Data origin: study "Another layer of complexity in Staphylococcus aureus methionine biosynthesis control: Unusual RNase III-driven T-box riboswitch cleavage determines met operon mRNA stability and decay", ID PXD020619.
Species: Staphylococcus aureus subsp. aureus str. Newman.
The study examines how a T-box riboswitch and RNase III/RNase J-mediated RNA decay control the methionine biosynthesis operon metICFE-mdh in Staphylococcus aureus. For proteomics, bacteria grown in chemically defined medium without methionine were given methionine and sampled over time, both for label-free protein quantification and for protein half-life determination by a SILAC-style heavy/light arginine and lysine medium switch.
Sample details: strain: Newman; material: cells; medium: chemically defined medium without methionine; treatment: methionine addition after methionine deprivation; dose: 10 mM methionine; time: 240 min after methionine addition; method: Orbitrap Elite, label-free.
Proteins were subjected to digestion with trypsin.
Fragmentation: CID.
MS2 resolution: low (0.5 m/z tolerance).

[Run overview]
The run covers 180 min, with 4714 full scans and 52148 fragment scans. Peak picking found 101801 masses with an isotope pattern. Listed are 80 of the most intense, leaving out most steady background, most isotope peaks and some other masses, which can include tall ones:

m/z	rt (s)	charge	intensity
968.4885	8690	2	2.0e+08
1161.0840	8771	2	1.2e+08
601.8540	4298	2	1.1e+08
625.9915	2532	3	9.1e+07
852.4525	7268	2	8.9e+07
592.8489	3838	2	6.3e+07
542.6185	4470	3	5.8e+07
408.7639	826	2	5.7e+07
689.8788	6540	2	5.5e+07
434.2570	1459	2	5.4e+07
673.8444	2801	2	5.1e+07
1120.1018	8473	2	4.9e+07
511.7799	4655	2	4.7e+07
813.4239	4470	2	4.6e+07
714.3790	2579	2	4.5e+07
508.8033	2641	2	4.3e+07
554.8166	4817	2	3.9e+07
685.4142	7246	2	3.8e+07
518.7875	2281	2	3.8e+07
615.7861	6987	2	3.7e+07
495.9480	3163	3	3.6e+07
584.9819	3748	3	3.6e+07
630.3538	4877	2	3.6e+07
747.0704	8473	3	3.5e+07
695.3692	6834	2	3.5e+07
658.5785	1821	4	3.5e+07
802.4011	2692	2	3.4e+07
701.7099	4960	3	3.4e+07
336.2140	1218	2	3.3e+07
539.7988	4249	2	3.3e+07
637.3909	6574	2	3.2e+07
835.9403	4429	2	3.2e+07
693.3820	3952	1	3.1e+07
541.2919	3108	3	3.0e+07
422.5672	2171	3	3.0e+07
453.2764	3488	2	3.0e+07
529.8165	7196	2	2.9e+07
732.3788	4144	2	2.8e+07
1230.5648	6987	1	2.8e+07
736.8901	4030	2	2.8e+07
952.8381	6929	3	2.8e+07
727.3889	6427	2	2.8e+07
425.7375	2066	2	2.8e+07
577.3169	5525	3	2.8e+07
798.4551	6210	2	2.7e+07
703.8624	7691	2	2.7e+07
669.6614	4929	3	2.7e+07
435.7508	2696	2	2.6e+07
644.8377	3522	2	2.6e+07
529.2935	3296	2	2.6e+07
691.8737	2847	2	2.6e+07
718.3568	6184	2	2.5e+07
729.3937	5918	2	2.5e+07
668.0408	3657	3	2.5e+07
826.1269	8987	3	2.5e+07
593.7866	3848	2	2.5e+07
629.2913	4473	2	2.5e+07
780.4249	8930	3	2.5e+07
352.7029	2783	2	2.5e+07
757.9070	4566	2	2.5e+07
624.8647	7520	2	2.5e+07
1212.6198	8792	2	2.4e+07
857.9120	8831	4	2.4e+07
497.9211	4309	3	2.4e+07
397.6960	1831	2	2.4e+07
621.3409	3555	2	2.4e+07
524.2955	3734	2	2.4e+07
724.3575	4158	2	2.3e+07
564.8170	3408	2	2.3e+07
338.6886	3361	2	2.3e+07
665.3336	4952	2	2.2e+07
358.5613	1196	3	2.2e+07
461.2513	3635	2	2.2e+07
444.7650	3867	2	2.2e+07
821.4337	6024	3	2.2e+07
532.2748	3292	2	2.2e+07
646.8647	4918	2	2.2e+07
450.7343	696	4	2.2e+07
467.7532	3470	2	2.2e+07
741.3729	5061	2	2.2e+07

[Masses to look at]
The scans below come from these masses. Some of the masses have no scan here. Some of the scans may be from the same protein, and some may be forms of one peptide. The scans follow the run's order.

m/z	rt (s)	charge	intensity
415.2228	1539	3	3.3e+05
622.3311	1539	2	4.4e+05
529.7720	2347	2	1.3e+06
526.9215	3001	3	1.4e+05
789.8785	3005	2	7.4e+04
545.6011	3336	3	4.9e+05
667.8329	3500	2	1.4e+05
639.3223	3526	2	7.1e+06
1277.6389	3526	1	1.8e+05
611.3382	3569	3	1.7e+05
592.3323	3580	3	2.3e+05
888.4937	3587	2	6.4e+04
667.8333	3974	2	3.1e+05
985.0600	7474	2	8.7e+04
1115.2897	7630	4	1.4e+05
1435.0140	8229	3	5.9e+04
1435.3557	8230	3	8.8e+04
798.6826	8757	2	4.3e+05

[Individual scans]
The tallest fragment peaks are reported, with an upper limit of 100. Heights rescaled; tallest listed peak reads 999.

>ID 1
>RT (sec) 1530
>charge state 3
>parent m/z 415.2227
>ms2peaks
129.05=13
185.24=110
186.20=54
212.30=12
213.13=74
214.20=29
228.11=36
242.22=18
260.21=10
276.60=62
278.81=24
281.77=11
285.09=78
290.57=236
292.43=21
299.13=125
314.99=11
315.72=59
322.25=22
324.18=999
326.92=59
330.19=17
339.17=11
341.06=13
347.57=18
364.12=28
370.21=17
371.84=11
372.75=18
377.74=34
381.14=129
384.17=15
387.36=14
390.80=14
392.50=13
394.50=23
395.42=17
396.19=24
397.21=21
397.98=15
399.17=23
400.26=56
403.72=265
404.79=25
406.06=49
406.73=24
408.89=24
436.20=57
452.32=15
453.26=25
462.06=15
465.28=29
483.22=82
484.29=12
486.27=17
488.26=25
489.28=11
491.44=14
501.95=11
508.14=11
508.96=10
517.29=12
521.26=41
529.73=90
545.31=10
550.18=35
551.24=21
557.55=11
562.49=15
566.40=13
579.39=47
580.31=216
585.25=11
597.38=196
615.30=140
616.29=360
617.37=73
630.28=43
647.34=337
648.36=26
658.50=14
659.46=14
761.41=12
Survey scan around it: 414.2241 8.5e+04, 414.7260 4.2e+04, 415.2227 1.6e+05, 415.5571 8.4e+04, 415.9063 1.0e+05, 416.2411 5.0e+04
Peak labels:
290.57: b6-H2O++ or b6-NH3++
299.13: b6++
322.25: y2
324.18: y5++
381.14: y6++
436.20: y3
465.28: b5-H2O
483.22: b5
484.29: b5 13C
529.73: y9++
580.31: b6-NH3
597.38: b6
630.28: y5-NH3
647.34: y5
648.36: y5 13C
Interpretation: GKSPLNPNNFR
Conf.: 99%
Alternative assignments: none in contention

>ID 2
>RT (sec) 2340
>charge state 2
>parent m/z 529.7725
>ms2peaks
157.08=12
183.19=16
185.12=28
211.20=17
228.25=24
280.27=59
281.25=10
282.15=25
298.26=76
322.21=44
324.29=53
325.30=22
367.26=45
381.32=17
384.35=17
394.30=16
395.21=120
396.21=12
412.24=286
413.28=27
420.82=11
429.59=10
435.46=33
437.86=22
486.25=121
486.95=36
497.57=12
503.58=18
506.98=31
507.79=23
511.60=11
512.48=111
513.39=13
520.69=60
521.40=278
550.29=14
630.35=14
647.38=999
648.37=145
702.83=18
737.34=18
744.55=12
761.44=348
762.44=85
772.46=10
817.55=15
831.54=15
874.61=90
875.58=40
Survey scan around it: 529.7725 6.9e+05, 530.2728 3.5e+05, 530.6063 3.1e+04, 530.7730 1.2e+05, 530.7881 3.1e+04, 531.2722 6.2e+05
Against scan 1, this peptide measures about 185.12 Da lighter. Recurring here: that scan's y2, y5 and y5++. Shifted by that mass: scan 1's b5 to 298.26 (b3 here), b6 to 412.24 (b4 here).
Peak labels:
185.12: b2
280.27: b3-H2O
298.26: b3
322.21: y2
324.29: y5++
395.21: b4-NH3
396.21: b4-NH3 13C
412.24: b4
413.28: b4 13C
437.86: y7++
486.25: y8++
647.38: y5
648.37: y5 13C
761.44: y6
762.44: y6 13C
874.61: y7
875.58: y7 13C
Interpretation: SPLNPNNFR
Conf.: 99%
Alternative assignments: none in contention

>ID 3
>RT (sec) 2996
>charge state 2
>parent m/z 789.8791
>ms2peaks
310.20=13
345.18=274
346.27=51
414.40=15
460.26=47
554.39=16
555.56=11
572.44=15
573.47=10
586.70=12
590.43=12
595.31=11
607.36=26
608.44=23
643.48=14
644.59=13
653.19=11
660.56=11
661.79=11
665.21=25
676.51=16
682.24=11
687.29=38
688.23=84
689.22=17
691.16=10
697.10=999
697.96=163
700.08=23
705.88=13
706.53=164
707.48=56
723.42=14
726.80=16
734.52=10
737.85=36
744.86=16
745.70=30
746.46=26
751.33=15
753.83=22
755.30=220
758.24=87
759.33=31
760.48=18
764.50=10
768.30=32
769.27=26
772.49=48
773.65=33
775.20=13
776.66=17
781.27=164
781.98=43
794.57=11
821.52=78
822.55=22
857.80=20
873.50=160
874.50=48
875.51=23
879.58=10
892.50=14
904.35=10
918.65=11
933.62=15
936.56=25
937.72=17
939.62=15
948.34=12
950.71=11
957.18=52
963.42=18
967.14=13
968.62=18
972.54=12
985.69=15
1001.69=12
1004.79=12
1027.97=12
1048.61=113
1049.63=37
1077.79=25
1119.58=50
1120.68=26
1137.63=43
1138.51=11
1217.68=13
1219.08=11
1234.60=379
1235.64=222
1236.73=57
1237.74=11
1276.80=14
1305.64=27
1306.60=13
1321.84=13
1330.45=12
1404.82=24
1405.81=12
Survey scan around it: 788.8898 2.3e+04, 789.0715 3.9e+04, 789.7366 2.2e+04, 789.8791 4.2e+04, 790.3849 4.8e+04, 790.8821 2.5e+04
Peak labels:
345.18: y3 or a4
460.26: y4
607.36: y5
688.23: y12-H2O++ or y6-H2O
697.10: y12++
706.53: y6
707.48: y6 13C
758.24: b7
759.33: b7 13C
781.27: precursor-H2O++
821.52: y7
822.55: y7 13C
873.50: b8
874.50: b8 13C
936.56: y8
937.72: y8 13C
1119.58: b10
1120.68: b10 13C
1234.60: b11
1235.64: b11 13C
1305.64: b12
1306.60: b12 13C
1404.82: b13
1405.81: b13 13C
Interpretation: ADVSNRDDVFN(+0.98)AVR
Conf.: 99%
Alternative assignments: none in contention

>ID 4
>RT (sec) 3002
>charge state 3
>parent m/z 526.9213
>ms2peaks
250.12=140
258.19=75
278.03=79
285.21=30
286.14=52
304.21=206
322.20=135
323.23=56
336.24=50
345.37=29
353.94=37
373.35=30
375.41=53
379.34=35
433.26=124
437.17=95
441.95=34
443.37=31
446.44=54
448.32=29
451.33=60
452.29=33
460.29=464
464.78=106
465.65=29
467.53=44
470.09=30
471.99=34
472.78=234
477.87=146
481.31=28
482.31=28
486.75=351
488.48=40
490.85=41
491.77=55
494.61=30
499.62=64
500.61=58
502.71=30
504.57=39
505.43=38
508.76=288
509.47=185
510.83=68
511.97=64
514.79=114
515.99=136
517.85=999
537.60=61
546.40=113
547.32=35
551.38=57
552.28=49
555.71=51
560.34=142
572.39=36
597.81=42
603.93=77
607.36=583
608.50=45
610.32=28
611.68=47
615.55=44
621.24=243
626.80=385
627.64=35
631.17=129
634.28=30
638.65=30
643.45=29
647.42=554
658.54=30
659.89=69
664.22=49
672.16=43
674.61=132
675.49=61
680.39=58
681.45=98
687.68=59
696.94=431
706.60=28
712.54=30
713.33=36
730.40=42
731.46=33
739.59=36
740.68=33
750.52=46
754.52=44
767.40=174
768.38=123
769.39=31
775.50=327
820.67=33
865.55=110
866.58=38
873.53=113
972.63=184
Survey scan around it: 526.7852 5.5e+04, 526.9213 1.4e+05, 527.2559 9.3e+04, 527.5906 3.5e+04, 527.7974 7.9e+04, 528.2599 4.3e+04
Same neutral mass as scan 3, in a different charge state and at about the same time. Shared peaks include that scan's b8, y4, y5 and y12++.
Peak labels:
286.14: b3
304.21: y5++
322.20: b6++
373.35: b4
437.17: b8++
460.29: y4
477.87: b9-H2O++
486.75: b9++
560.34: b10++
607.36: y5
608.50: y5 13C
643.45: b6
647.42: y11++
696.94: y12++
873.53: b8
972.63: b9
Interpretation: ADVSNRDDVFN(+0.98)AVR
Conf.: 95%
Alternative assignments: none in contention

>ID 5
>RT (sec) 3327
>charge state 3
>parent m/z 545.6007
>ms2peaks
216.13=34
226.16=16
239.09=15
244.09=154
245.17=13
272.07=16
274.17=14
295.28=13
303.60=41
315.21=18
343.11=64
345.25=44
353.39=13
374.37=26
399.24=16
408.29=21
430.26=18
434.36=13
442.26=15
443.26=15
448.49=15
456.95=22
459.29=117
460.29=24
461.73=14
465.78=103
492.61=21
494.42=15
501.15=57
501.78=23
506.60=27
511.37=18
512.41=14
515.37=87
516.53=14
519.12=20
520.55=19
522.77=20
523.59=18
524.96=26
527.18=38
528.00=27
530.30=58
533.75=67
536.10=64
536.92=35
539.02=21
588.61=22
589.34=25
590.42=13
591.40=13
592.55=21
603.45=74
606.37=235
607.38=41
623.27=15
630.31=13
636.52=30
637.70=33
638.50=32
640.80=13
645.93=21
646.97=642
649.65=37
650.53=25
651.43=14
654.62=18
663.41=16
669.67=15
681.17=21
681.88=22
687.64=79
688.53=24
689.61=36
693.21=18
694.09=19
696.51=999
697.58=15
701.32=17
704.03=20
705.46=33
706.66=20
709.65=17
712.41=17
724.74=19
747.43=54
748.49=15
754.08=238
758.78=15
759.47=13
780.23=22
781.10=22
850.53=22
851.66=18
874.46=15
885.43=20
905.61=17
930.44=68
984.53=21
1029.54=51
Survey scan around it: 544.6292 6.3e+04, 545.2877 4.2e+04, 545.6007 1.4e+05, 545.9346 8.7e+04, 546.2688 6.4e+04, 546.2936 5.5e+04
Peak labels:
216.13: a2
244.09: b2
343.11: b3
345.25: y3
408.29: b7++
459.29: y4
460.29: y4 13C
465.78: b8++
515.37: b9++
603.45: y10++
606.37: y5
607.38: y5 13C
645.93: b11++
646.97: y11++
696.51: y12++
705.46: y6
754.08: y13++
930.44: b8
1029.54: b9
Interpretation: (+57.02)-ADVSNRDDVFNAVR
Conf.: 80%
Alternative assignments: none in contention

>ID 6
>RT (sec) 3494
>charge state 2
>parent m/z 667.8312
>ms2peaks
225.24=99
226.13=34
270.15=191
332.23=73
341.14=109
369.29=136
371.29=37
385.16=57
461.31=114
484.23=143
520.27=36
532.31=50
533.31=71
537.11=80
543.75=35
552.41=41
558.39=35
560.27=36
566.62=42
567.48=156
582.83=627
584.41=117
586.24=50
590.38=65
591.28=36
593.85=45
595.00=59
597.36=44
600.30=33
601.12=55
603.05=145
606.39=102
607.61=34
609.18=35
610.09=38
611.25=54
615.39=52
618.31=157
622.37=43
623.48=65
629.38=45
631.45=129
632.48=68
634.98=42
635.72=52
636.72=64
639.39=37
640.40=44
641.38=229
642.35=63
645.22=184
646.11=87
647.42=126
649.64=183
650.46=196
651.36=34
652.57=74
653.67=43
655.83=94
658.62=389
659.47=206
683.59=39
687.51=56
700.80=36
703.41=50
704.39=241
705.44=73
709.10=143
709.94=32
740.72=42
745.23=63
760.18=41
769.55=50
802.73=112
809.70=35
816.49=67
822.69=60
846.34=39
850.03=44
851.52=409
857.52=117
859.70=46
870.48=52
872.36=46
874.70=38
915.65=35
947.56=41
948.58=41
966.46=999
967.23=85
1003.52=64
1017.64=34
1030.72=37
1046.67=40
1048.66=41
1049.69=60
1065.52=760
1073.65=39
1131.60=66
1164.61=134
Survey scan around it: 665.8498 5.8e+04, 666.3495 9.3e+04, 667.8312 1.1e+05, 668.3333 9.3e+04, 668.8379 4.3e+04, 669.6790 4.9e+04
Peak labels: -
Interpretation: unassigned

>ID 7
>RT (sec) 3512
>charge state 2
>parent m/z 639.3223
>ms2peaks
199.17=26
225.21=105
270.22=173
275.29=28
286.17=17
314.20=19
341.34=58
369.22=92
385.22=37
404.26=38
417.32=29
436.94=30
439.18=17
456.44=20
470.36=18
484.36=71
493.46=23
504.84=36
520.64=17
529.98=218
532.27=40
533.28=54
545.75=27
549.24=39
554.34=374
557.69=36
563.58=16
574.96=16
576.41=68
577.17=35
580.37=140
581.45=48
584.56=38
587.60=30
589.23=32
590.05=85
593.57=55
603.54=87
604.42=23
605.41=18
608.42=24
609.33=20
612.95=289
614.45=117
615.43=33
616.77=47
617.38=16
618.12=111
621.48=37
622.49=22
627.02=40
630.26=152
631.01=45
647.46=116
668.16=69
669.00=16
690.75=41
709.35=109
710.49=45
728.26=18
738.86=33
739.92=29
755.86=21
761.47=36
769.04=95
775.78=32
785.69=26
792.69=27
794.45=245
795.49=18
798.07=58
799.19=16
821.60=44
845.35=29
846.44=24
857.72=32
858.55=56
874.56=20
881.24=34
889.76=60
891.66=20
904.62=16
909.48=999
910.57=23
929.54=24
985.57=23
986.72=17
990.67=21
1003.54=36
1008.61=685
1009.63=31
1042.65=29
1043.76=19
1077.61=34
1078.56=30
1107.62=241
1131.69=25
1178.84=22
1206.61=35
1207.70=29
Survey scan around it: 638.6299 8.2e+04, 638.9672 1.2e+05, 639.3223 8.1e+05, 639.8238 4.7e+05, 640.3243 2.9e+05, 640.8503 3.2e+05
Peak labels:
270.22: b3
275.29: y3
341.34: a4
369.22: b4
404.26: y4
456.44: a5
484.36: b5
504.84: y9++
533.28: y5
554.34: y10++
590.05: y11++
647.46: y6
794.45: y7
795.49: y7 13C
874.56: b8
909.48: y8
910.57: y8 13C
985.57: b9-H2O
986.72: b9-H2O 13C
1003.54: b9
1008.61: y9
1009.63: y9 13C
1042.65: b10-H2O
1043.76: b10-H2O 13C
1107.62: y10
1131.69: b11
Interpretation: VAVVDFNEEGAK
Conf.: 99%
Alternative assignments: none in contention

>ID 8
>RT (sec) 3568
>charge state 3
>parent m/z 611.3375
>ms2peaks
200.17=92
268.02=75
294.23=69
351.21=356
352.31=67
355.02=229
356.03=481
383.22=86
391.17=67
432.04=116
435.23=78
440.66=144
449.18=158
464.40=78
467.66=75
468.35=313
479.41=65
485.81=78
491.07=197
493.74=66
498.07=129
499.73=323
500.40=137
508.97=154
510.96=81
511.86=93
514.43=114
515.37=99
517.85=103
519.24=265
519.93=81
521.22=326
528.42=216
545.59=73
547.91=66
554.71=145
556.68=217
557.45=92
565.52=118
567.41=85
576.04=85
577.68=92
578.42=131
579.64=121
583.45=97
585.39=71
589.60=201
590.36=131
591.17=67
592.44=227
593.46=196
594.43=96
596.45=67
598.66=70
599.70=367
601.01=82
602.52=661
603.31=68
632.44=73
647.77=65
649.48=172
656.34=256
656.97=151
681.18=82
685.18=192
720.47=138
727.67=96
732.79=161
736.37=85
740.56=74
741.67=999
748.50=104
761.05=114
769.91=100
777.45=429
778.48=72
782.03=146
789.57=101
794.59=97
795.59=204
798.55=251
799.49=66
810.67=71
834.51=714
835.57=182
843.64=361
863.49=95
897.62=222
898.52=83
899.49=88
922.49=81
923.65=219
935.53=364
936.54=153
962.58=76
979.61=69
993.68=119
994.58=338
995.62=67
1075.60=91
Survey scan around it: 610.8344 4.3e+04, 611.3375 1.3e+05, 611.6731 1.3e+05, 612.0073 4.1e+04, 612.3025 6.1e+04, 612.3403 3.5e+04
Peak labels:
294.23: y2
351.21: y3
352.31: y3 13C
464.40: y4
468.35: y10++
499.73: b9++
517.85: y11++
521.22: y5
528.42: b10++
547.91: b11-H2O++
592.44: b12++
632.44: y6-NH3
649.48: y6
656.34: b13++
685.18: b14++
720.47: y7
741.67: b15++
761.05: b16-H2O++
769.91: b16++
777.45: y8
778.48: y8 13C
798.55: b7
799.49: b7 13C
834.51: y9
835.57: y9 13C
843.64: b17++
897.62: b8
898.52: b8 13C
935.53: y10
936.54: y10 13C
Interpretation: (+57.02)-TNNKVALVTGGAQGIGFK
Conf.: 40%
Alternative assignments: TNNK(+57.02)VALVTGGAQGIGFK, 25%

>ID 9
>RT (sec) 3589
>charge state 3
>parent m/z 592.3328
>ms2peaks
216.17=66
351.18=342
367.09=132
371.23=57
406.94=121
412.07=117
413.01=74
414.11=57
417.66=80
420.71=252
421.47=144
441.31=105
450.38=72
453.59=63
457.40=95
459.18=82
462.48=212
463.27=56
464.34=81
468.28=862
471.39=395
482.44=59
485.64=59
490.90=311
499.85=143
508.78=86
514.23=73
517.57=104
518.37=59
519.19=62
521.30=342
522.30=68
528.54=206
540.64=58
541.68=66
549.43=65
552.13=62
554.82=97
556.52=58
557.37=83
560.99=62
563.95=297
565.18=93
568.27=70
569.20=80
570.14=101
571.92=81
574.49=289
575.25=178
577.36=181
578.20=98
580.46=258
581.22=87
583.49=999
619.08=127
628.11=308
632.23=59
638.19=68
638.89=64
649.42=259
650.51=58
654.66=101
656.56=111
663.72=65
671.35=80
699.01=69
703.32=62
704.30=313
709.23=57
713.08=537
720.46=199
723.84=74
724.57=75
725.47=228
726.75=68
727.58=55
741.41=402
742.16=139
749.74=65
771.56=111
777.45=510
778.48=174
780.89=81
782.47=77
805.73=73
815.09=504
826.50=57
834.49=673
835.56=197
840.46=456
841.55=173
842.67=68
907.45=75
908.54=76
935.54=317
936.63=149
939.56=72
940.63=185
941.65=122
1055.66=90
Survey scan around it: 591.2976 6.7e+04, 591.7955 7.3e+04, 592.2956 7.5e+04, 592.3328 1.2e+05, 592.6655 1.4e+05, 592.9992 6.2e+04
Peak labels:
216.17: b2
351.18: y3
371.23: b7++
417.66: y9++
420.71: b8++
462.48: b9-H2O++
464.34: y4
468.28: y10++
471.39: b9++
490.90: b10-H2O++
499.85: b10++
521.30: y5
522.30: y5 13C
528.54: b11++
554.82: b12-H2O++
557.37: b5
563.95: b12++
574.49: y12++
619.08: b13-H2O++
628.11: b13++
649.42: y6
650.51: y6 13C
656.56: b14++
713.08: b15++
720.46: y7
741.41: b7 or b16++
771.56: y16-H2O++
777.45: y8
778.48: y8 13C
815.09: b17++
834.49: y9
835.56: y9 13C
840.46: b8
841.55: b8 13C
935.54: y10
936.63: y10 13C
1055.66: b11
Interpretation: TNNKVALVTGGAQGIGFK
Conf.: 99%
Alternative assignments: none in contention

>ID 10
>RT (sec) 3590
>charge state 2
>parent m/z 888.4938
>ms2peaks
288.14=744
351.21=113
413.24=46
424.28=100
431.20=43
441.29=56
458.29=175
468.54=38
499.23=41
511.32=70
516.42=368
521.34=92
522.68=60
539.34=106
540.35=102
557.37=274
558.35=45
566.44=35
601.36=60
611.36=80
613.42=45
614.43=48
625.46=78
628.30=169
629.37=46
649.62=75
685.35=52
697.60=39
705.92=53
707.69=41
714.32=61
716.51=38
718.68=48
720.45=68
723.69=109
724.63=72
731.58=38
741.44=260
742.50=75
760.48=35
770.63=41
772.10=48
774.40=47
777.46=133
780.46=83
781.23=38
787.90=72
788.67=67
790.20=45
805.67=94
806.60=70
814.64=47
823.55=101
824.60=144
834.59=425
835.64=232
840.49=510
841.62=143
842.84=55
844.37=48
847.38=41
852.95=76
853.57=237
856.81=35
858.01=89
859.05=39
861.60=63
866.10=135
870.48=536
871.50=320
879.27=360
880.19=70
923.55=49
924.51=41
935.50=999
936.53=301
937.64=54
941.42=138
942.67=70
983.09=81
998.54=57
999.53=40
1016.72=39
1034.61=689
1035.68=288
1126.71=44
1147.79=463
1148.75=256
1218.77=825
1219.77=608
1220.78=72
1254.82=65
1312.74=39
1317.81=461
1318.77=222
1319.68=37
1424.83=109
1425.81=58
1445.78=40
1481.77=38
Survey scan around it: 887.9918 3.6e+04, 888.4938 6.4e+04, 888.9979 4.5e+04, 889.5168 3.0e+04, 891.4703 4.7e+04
Peak labels:
351.21: y3
441.29: b4-NH3
458.29: b4
521.34: y5
539.34: b5-H2O
557.37: b5
558.35: b5 13C
611.36: b6-NH3
628.30: b6
629.37: b6 13C
720.45: y7
723.69: y15++
741.44: b7
742.50: b7 13C
760.48: y8-NH3
777.46: y8
780.46: y16++
823.55: b8-NH3
834.59: y9
835.64: y9 13C
840.49: b8
841.62: b8 13C
879.27: precursor-H2O++
923.55: b9-H2O
935.50: y10
936.53: y10 13C
998.54: b10
999.53: b10 13C
1034.61: y11
1035.68: y11 13C
1126.71: b12
1147.79: y12
1148.75: y12 13C
1218.77: y13
1219.77: y13 13C
1254.82: b13
1317.81: y14
1318.77: y14 13C
1424.83: b15
1425.81: b15 13C
1481.77: b16
Interpretation: TNNKVALVTGGAQGIGFK selected as M+1
Conf.: 99%
Alternative assignments: none in contention

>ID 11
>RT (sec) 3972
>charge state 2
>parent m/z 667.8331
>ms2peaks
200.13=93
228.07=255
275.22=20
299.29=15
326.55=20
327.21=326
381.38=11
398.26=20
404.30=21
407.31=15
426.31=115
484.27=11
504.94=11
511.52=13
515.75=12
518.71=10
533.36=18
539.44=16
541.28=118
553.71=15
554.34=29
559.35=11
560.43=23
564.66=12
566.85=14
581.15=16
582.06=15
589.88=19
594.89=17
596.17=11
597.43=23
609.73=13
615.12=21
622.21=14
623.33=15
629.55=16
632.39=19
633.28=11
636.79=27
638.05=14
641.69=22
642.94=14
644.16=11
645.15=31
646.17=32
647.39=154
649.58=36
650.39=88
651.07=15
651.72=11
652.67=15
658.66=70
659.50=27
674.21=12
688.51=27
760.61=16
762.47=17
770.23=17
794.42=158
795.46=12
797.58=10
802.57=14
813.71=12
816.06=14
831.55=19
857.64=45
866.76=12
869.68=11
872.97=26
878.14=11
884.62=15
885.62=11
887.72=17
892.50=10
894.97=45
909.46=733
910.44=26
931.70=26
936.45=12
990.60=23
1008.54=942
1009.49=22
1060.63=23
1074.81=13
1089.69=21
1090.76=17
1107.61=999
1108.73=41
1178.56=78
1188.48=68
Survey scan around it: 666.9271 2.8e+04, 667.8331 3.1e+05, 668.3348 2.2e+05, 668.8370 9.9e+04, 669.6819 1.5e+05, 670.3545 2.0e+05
Relative to scan 7, this peptide measures about 57.02 Da heavier. Recurring here: that scan's y4, y6, y7, y8, y9, y10 and y10++. Shifted by that mass: scan 7's b3 to 327.21, b4 to 426.31, b5 to 541.28, b9 to 1060.63, b11 to 1188.48.
Peak labels:
200.13: a2 or y2-H2O
228.07: b2
327.21: b3
404.30: y4
426.31: b4
541.28: b5
554.34: y10++
647.39: y6
688.51: b6
794.42: y7
795.46: y7 13C
909.46: y8
910.44: y8 13C
990.60: y9-H2O
1008.54: y9
1009.49: y9 13C
1060.63: b9
1107.61: y10
1108.73: y10 13C
1178.56: y11
1188.48: b11
Interpretation: (+57.02)-VAVVDFNEEGAK
Conf.: 80%
Alternative assignments: none in contention

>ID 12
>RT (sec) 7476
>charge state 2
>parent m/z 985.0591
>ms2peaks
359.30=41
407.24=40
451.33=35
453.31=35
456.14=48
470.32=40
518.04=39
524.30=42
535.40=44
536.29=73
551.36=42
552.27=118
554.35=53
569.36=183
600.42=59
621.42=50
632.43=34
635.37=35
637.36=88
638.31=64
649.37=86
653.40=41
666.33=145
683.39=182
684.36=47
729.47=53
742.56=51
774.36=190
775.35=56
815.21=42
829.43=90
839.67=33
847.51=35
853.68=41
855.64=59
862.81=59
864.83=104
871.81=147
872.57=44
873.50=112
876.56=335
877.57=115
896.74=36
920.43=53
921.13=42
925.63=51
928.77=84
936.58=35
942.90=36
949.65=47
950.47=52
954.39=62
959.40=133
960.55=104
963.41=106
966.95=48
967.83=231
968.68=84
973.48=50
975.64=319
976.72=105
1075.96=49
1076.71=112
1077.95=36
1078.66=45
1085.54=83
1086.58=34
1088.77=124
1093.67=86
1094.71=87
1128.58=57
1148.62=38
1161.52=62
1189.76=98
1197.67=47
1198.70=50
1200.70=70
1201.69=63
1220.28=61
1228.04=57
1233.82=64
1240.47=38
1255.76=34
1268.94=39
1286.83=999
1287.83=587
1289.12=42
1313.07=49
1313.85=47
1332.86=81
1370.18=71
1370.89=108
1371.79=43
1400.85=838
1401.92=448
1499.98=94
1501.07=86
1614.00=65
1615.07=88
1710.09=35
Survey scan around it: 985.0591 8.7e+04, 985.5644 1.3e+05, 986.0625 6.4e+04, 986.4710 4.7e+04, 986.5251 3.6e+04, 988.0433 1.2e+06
Peak labels:
359.30: y3
453.31: b4-NH3
470.32: b4
551.36: b5-H2O
552.27: b5-NH3
569.36: b5
600.42: y5
666.33: b6-NH3
683.39: b6
684.36: b6 13C
729.47: y6
871.81: y15++
876.56: y7
877.57: y7 13C
928.77: y16++
975.64: y8
976.72: y8 13C
1076.71: b10-NH3
1088.77: y9
1093.67: b10
1189.76: y10
1286.83: y11
1287.83: y11 13C
1400.85: y12
1401.92: y12 13C
1499.98: y13
1501.07: y13 13C
1614.00: y14
1710.09: b15
Interpretation: LNQNVNPTLVFEQIVIK
Conf.: 99%
Alternative assignments: none in contention

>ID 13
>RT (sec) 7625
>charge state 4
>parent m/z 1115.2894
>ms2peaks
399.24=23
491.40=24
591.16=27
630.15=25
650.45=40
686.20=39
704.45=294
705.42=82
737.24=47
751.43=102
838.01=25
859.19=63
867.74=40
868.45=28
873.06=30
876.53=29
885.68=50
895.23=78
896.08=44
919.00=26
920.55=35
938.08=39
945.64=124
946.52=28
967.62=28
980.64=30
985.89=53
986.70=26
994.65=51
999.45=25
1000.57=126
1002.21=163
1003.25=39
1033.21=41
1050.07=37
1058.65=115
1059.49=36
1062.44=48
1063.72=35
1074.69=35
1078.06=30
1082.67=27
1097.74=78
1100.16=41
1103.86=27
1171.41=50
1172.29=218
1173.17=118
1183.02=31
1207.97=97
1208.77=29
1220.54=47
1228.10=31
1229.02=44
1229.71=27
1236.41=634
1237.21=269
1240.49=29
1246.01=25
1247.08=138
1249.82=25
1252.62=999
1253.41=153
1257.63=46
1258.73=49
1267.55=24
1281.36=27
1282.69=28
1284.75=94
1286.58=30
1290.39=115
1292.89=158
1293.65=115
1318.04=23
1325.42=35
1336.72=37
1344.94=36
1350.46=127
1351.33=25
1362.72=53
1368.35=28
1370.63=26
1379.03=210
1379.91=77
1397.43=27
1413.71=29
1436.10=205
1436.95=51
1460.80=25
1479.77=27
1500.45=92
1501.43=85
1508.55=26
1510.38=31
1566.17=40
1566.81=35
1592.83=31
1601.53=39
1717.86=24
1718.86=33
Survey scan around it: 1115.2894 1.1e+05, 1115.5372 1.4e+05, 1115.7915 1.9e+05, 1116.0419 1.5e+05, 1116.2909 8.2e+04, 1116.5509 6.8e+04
Peak labels:
650.45: y5
704.45: b6
705.42: b6 13C
751.43: y6
945.64: y16++
967.62: y8
1000.57: a9 or y27+++
1002.21: y17++
1058.65: b20++ or y18++
1172.29: y20++ or b22++
1207.97: y21++
1236.41: y22++
1252.62: y34+++
1257.63: b11
1258.73: y10
1290.39: y35+++
1292.89: y23++
1350.46: y24++
1379.03: y25++
1436.10: b27++ or y26++
1500.45: y27++
Interpretation: GKEIYIPLNNDAMENGDLGAINLLTNSDVDQYTDTPSYKR
Conf.: 99%
Alternative assignments: none in contention

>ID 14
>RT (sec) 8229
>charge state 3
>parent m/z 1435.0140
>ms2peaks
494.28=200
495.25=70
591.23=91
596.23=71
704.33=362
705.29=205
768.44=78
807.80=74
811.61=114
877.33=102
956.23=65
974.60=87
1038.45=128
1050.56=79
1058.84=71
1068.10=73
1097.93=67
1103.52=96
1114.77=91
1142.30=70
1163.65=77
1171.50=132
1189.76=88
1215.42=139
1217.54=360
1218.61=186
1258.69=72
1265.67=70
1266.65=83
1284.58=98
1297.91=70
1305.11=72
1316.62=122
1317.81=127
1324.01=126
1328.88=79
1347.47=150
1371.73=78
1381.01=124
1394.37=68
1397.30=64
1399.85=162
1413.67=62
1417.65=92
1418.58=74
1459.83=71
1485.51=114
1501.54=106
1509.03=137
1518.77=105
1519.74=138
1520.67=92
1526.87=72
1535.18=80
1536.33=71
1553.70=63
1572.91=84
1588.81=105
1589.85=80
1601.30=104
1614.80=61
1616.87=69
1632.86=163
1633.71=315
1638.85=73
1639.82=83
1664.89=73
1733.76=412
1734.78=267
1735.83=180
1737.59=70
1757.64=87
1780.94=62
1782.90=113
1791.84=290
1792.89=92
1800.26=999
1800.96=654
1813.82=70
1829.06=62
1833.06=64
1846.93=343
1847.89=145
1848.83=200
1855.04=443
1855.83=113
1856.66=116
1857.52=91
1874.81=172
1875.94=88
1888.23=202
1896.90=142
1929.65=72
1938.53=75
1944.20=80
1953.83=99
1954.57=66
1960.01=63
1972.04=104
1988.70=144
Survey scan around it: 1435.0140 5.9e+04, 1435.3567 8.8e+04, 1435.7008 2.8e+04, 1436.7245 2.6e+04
Peak labels:
494.28: y4
495.25: y4 13C
591.23: b5
704.33: b6
705.29: b6 13C
811.61: y7
974.60: y8
1163.65: b22-H2O++
1217.54: y10
1218.61: y10 13C
1316.62: y11
1317.81: y11 13C
1328.88: b12
1459.83: b13
1485.51: b28-H2O++
1501.54: y13-NH3
1518.77: y13
1588.81: b14
1589.85: b14 13C
1601.30: b30++
1614.80: y14-H2O
1632.86: y14
1733.76: y15
1734.78: y15 13C
1800.26: y33++
1846.93: y16
1847.89: y16 13C
1855.04: b34++
1938.53: y35++
1953.83: b36++
1960.01: y17
1988.70: b37-H2O++ or b18
Interpretation: GKEIYIPLNNDAMEN(+0.98)GDLGAINLLTNSDVDQYTDTPSYK
Conf.: 50%
Alternative assignments: GKEIYIPLNNDAMENGDLGAIN(+0.98)LLTNSDVDQYTDTPSYK, 20%; GKEIYIPLNNDAMENGDLGAINLLTN(+0.98)SDVDQYTDTPSYK, 10%; GKEIYIPLNNDAMENGDLGAINLLTNSDVDQ(+0.98)YTDTPSYK, 5%

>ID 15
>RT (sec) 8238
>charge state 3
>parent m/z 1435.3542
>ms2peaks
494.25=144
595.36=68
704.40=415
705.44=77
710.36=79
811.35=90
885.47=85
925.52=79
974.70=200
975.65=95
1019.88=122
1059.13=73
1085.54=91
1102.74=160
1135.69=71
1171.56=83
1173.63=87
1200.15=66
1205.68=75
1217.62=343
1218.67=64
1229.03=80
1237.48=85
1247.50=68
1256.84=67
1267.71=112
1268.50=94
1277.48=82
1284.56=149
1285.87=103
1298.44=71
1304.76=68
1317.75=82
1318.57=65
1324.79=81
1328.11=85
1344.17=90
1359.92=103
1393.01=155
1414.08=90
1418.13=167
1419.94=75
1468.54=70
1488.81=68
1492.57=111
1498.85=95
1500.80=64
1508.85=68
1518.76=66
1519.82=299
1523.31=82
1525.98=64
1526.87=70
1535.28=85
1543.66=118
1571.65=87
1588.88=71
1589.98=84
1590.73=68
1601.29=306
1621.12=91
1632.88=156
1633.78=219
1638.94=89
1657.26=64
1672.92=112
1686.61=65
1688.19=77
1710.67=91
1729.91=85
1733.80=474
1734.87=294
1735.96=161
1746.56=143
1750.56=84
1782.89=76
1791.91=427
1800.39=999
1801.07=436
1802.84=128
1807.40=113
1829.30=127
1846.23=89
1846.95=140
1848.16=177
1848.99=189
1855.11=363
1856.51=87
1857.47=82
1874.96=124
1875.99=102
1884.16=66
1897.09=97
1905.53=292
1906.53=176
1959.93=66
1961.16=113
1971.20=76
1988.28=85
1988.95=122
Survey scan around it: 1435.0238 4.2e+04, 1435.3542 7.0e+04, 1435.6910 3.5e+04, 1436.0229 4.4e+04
Peak labels:
494.25: y4
595.36: y5
704.40: b6
705.44: b6 13C
710.36: y6
811.35: y7
974.70: y8
975.65: y8 13C
1059.13: b20++
1102.74: y9
1205.68: y22-H2O++
1217.62: y10
1218.67: y10 13C
1285.87: b24++
1500.80: y13-H2O
1518.76: y13
1588.88: b14
1589.98: b14 13C
1601.29: b30++
1632.88: y14
1733.80: y15
1734.87: y15 13C
1800.39: y33++
1846.95: y16
1855.11: b34++
1905.53: b35++
1959.93: y17
1988.95: b18
Interpretation: GKEIYIPLNNDAMEN(+0.98)GDLGAINLLTNSDVDQYTDTPSYK selected as M+1
Conf.: 55%
Alternative assignments: GKEIYIPLN(+0.98)NDAMENGDLGAINLLTNSDVDQYTDTPSYK selected as M+1, 15%; GKEIYIPLNN(+0.98)DAMENGDLGAINLLTNSDVDQYTDTPSYK selected as M+1, 15%

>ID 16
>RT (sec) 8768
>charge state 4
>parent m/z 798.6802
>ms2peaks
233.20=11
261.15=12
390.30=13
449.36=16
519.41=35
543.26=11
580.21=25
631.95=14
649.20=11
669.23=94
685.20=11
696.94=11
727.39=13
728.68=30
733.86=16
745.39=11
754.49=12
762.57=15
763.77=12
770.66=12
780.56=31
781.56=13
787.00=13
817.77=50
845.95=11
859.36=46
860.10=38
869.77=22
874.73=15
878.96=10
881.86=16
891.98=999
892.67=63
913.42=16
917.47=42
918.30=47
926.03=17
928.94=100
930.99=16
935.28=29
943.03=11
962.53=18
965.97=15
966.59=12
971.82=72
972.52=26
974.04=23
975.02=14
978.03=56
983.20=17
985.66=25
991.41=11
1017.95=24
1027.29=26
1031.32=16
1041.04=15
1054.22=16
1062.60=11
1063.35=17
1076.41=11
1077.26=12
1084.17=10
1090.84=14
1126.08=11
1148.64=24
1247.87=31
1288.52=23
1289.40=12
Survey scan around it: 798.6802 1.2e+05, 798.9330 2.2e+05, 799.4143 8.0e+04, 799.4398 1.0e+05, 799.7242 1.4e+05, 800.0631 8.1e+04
Peak labels:
519.41: b4
580.21: y15+++
859.36: y23+++
869.77: y15++
891.98: y24+++
928.94: y25-H2O+++ or y25-NH3+++
1017.95: y18++
1288.52: y23++
Interpretation: FLEEPPDNTIAILLSTKPEQILDTIHSR selected as M+1
Conf.: 60%
Alternative assignments: none in contention

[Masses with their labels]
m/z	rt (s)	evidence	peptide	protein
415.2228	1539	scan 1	GKSPLNPNNFR	SAV2309 (or a close relative)
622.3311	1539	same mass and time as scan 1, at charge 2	GKSPLNPNNFR	SAV2309 (or a close relative)
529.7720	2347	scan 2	SPLNPNNFR	SAV2309 (or a close relative)
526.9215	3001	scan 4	ADVSNRDDVFN(+0.98)AVR	butA
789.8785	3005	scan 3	ADVSNRDDVFN(+0.98)AVR	butA
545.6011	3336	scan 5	(+57.02)-ADVSNRDDVFNAVR (uncertain)	butA, if the peptide is right
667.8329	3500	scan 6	unknown	-
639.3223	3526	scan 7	VAVVDFNEEGAK	butA
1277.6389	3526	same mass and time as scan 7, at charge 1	VAVVDFNEEGAK	butA
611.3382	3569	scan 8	(+57.02)-TNNKVALVTGGAQGIGFK (only a guess)	butA, if the peptide is right
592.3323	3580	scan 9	TNNKVALVTGGAQGIGFK	butA
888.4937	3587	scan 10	TNNKVALVTGGAQGIGFK selected as M+1	butA
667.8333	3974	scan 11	(+57.02)-VAVVDFNEEGAK (uncertain)	butA, if the peptide is right
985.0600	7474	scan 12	LNQNVNPTLVFEQIVIK	holB
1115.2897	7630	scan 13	GKEIYIPLNNDAMENGDLGAINLLTNSDVDQYTDTPSYKR	SAV2309 (or a close relative)
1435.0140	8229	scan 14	GKEIYIPLNNDAMEN(+0.98)GDLGAINLLTNSDVDQYTDTPSYK (site uncertain)	SAV2309 (or a close relative)
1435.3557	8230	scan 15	GKEIYIPLNNDAMEN(+0.98)GDLGAINLLTNSDVDQYTDTPSYK selected as M+1 (uncertain)	SAV2309 (or a close relative)
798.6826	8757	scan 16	FLEEPPDNTIAILLSTKPEQILDTIHSR selected as M+1 (uncertain)	holB, if the peptide is right

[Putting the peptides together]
- Scans 1, 2, 13, 14 and 15: 4 peptides of Putative formate dehydrogenase SAV2309 (SAV2309, Q931G2). These scans cover residues 892-931 and 943-953 of its 984 residues. Each could also come from a close relative.
- Scans 3, 4, 7, 9 and 10: 3 peptides of Diacetyl reductase [(S)-acetoin forming] (butA, P66775). These scans cover residues 2-19, 31-42 and 60-73 of its 258 residues. Scans 5, 8 and 11 may belong here too.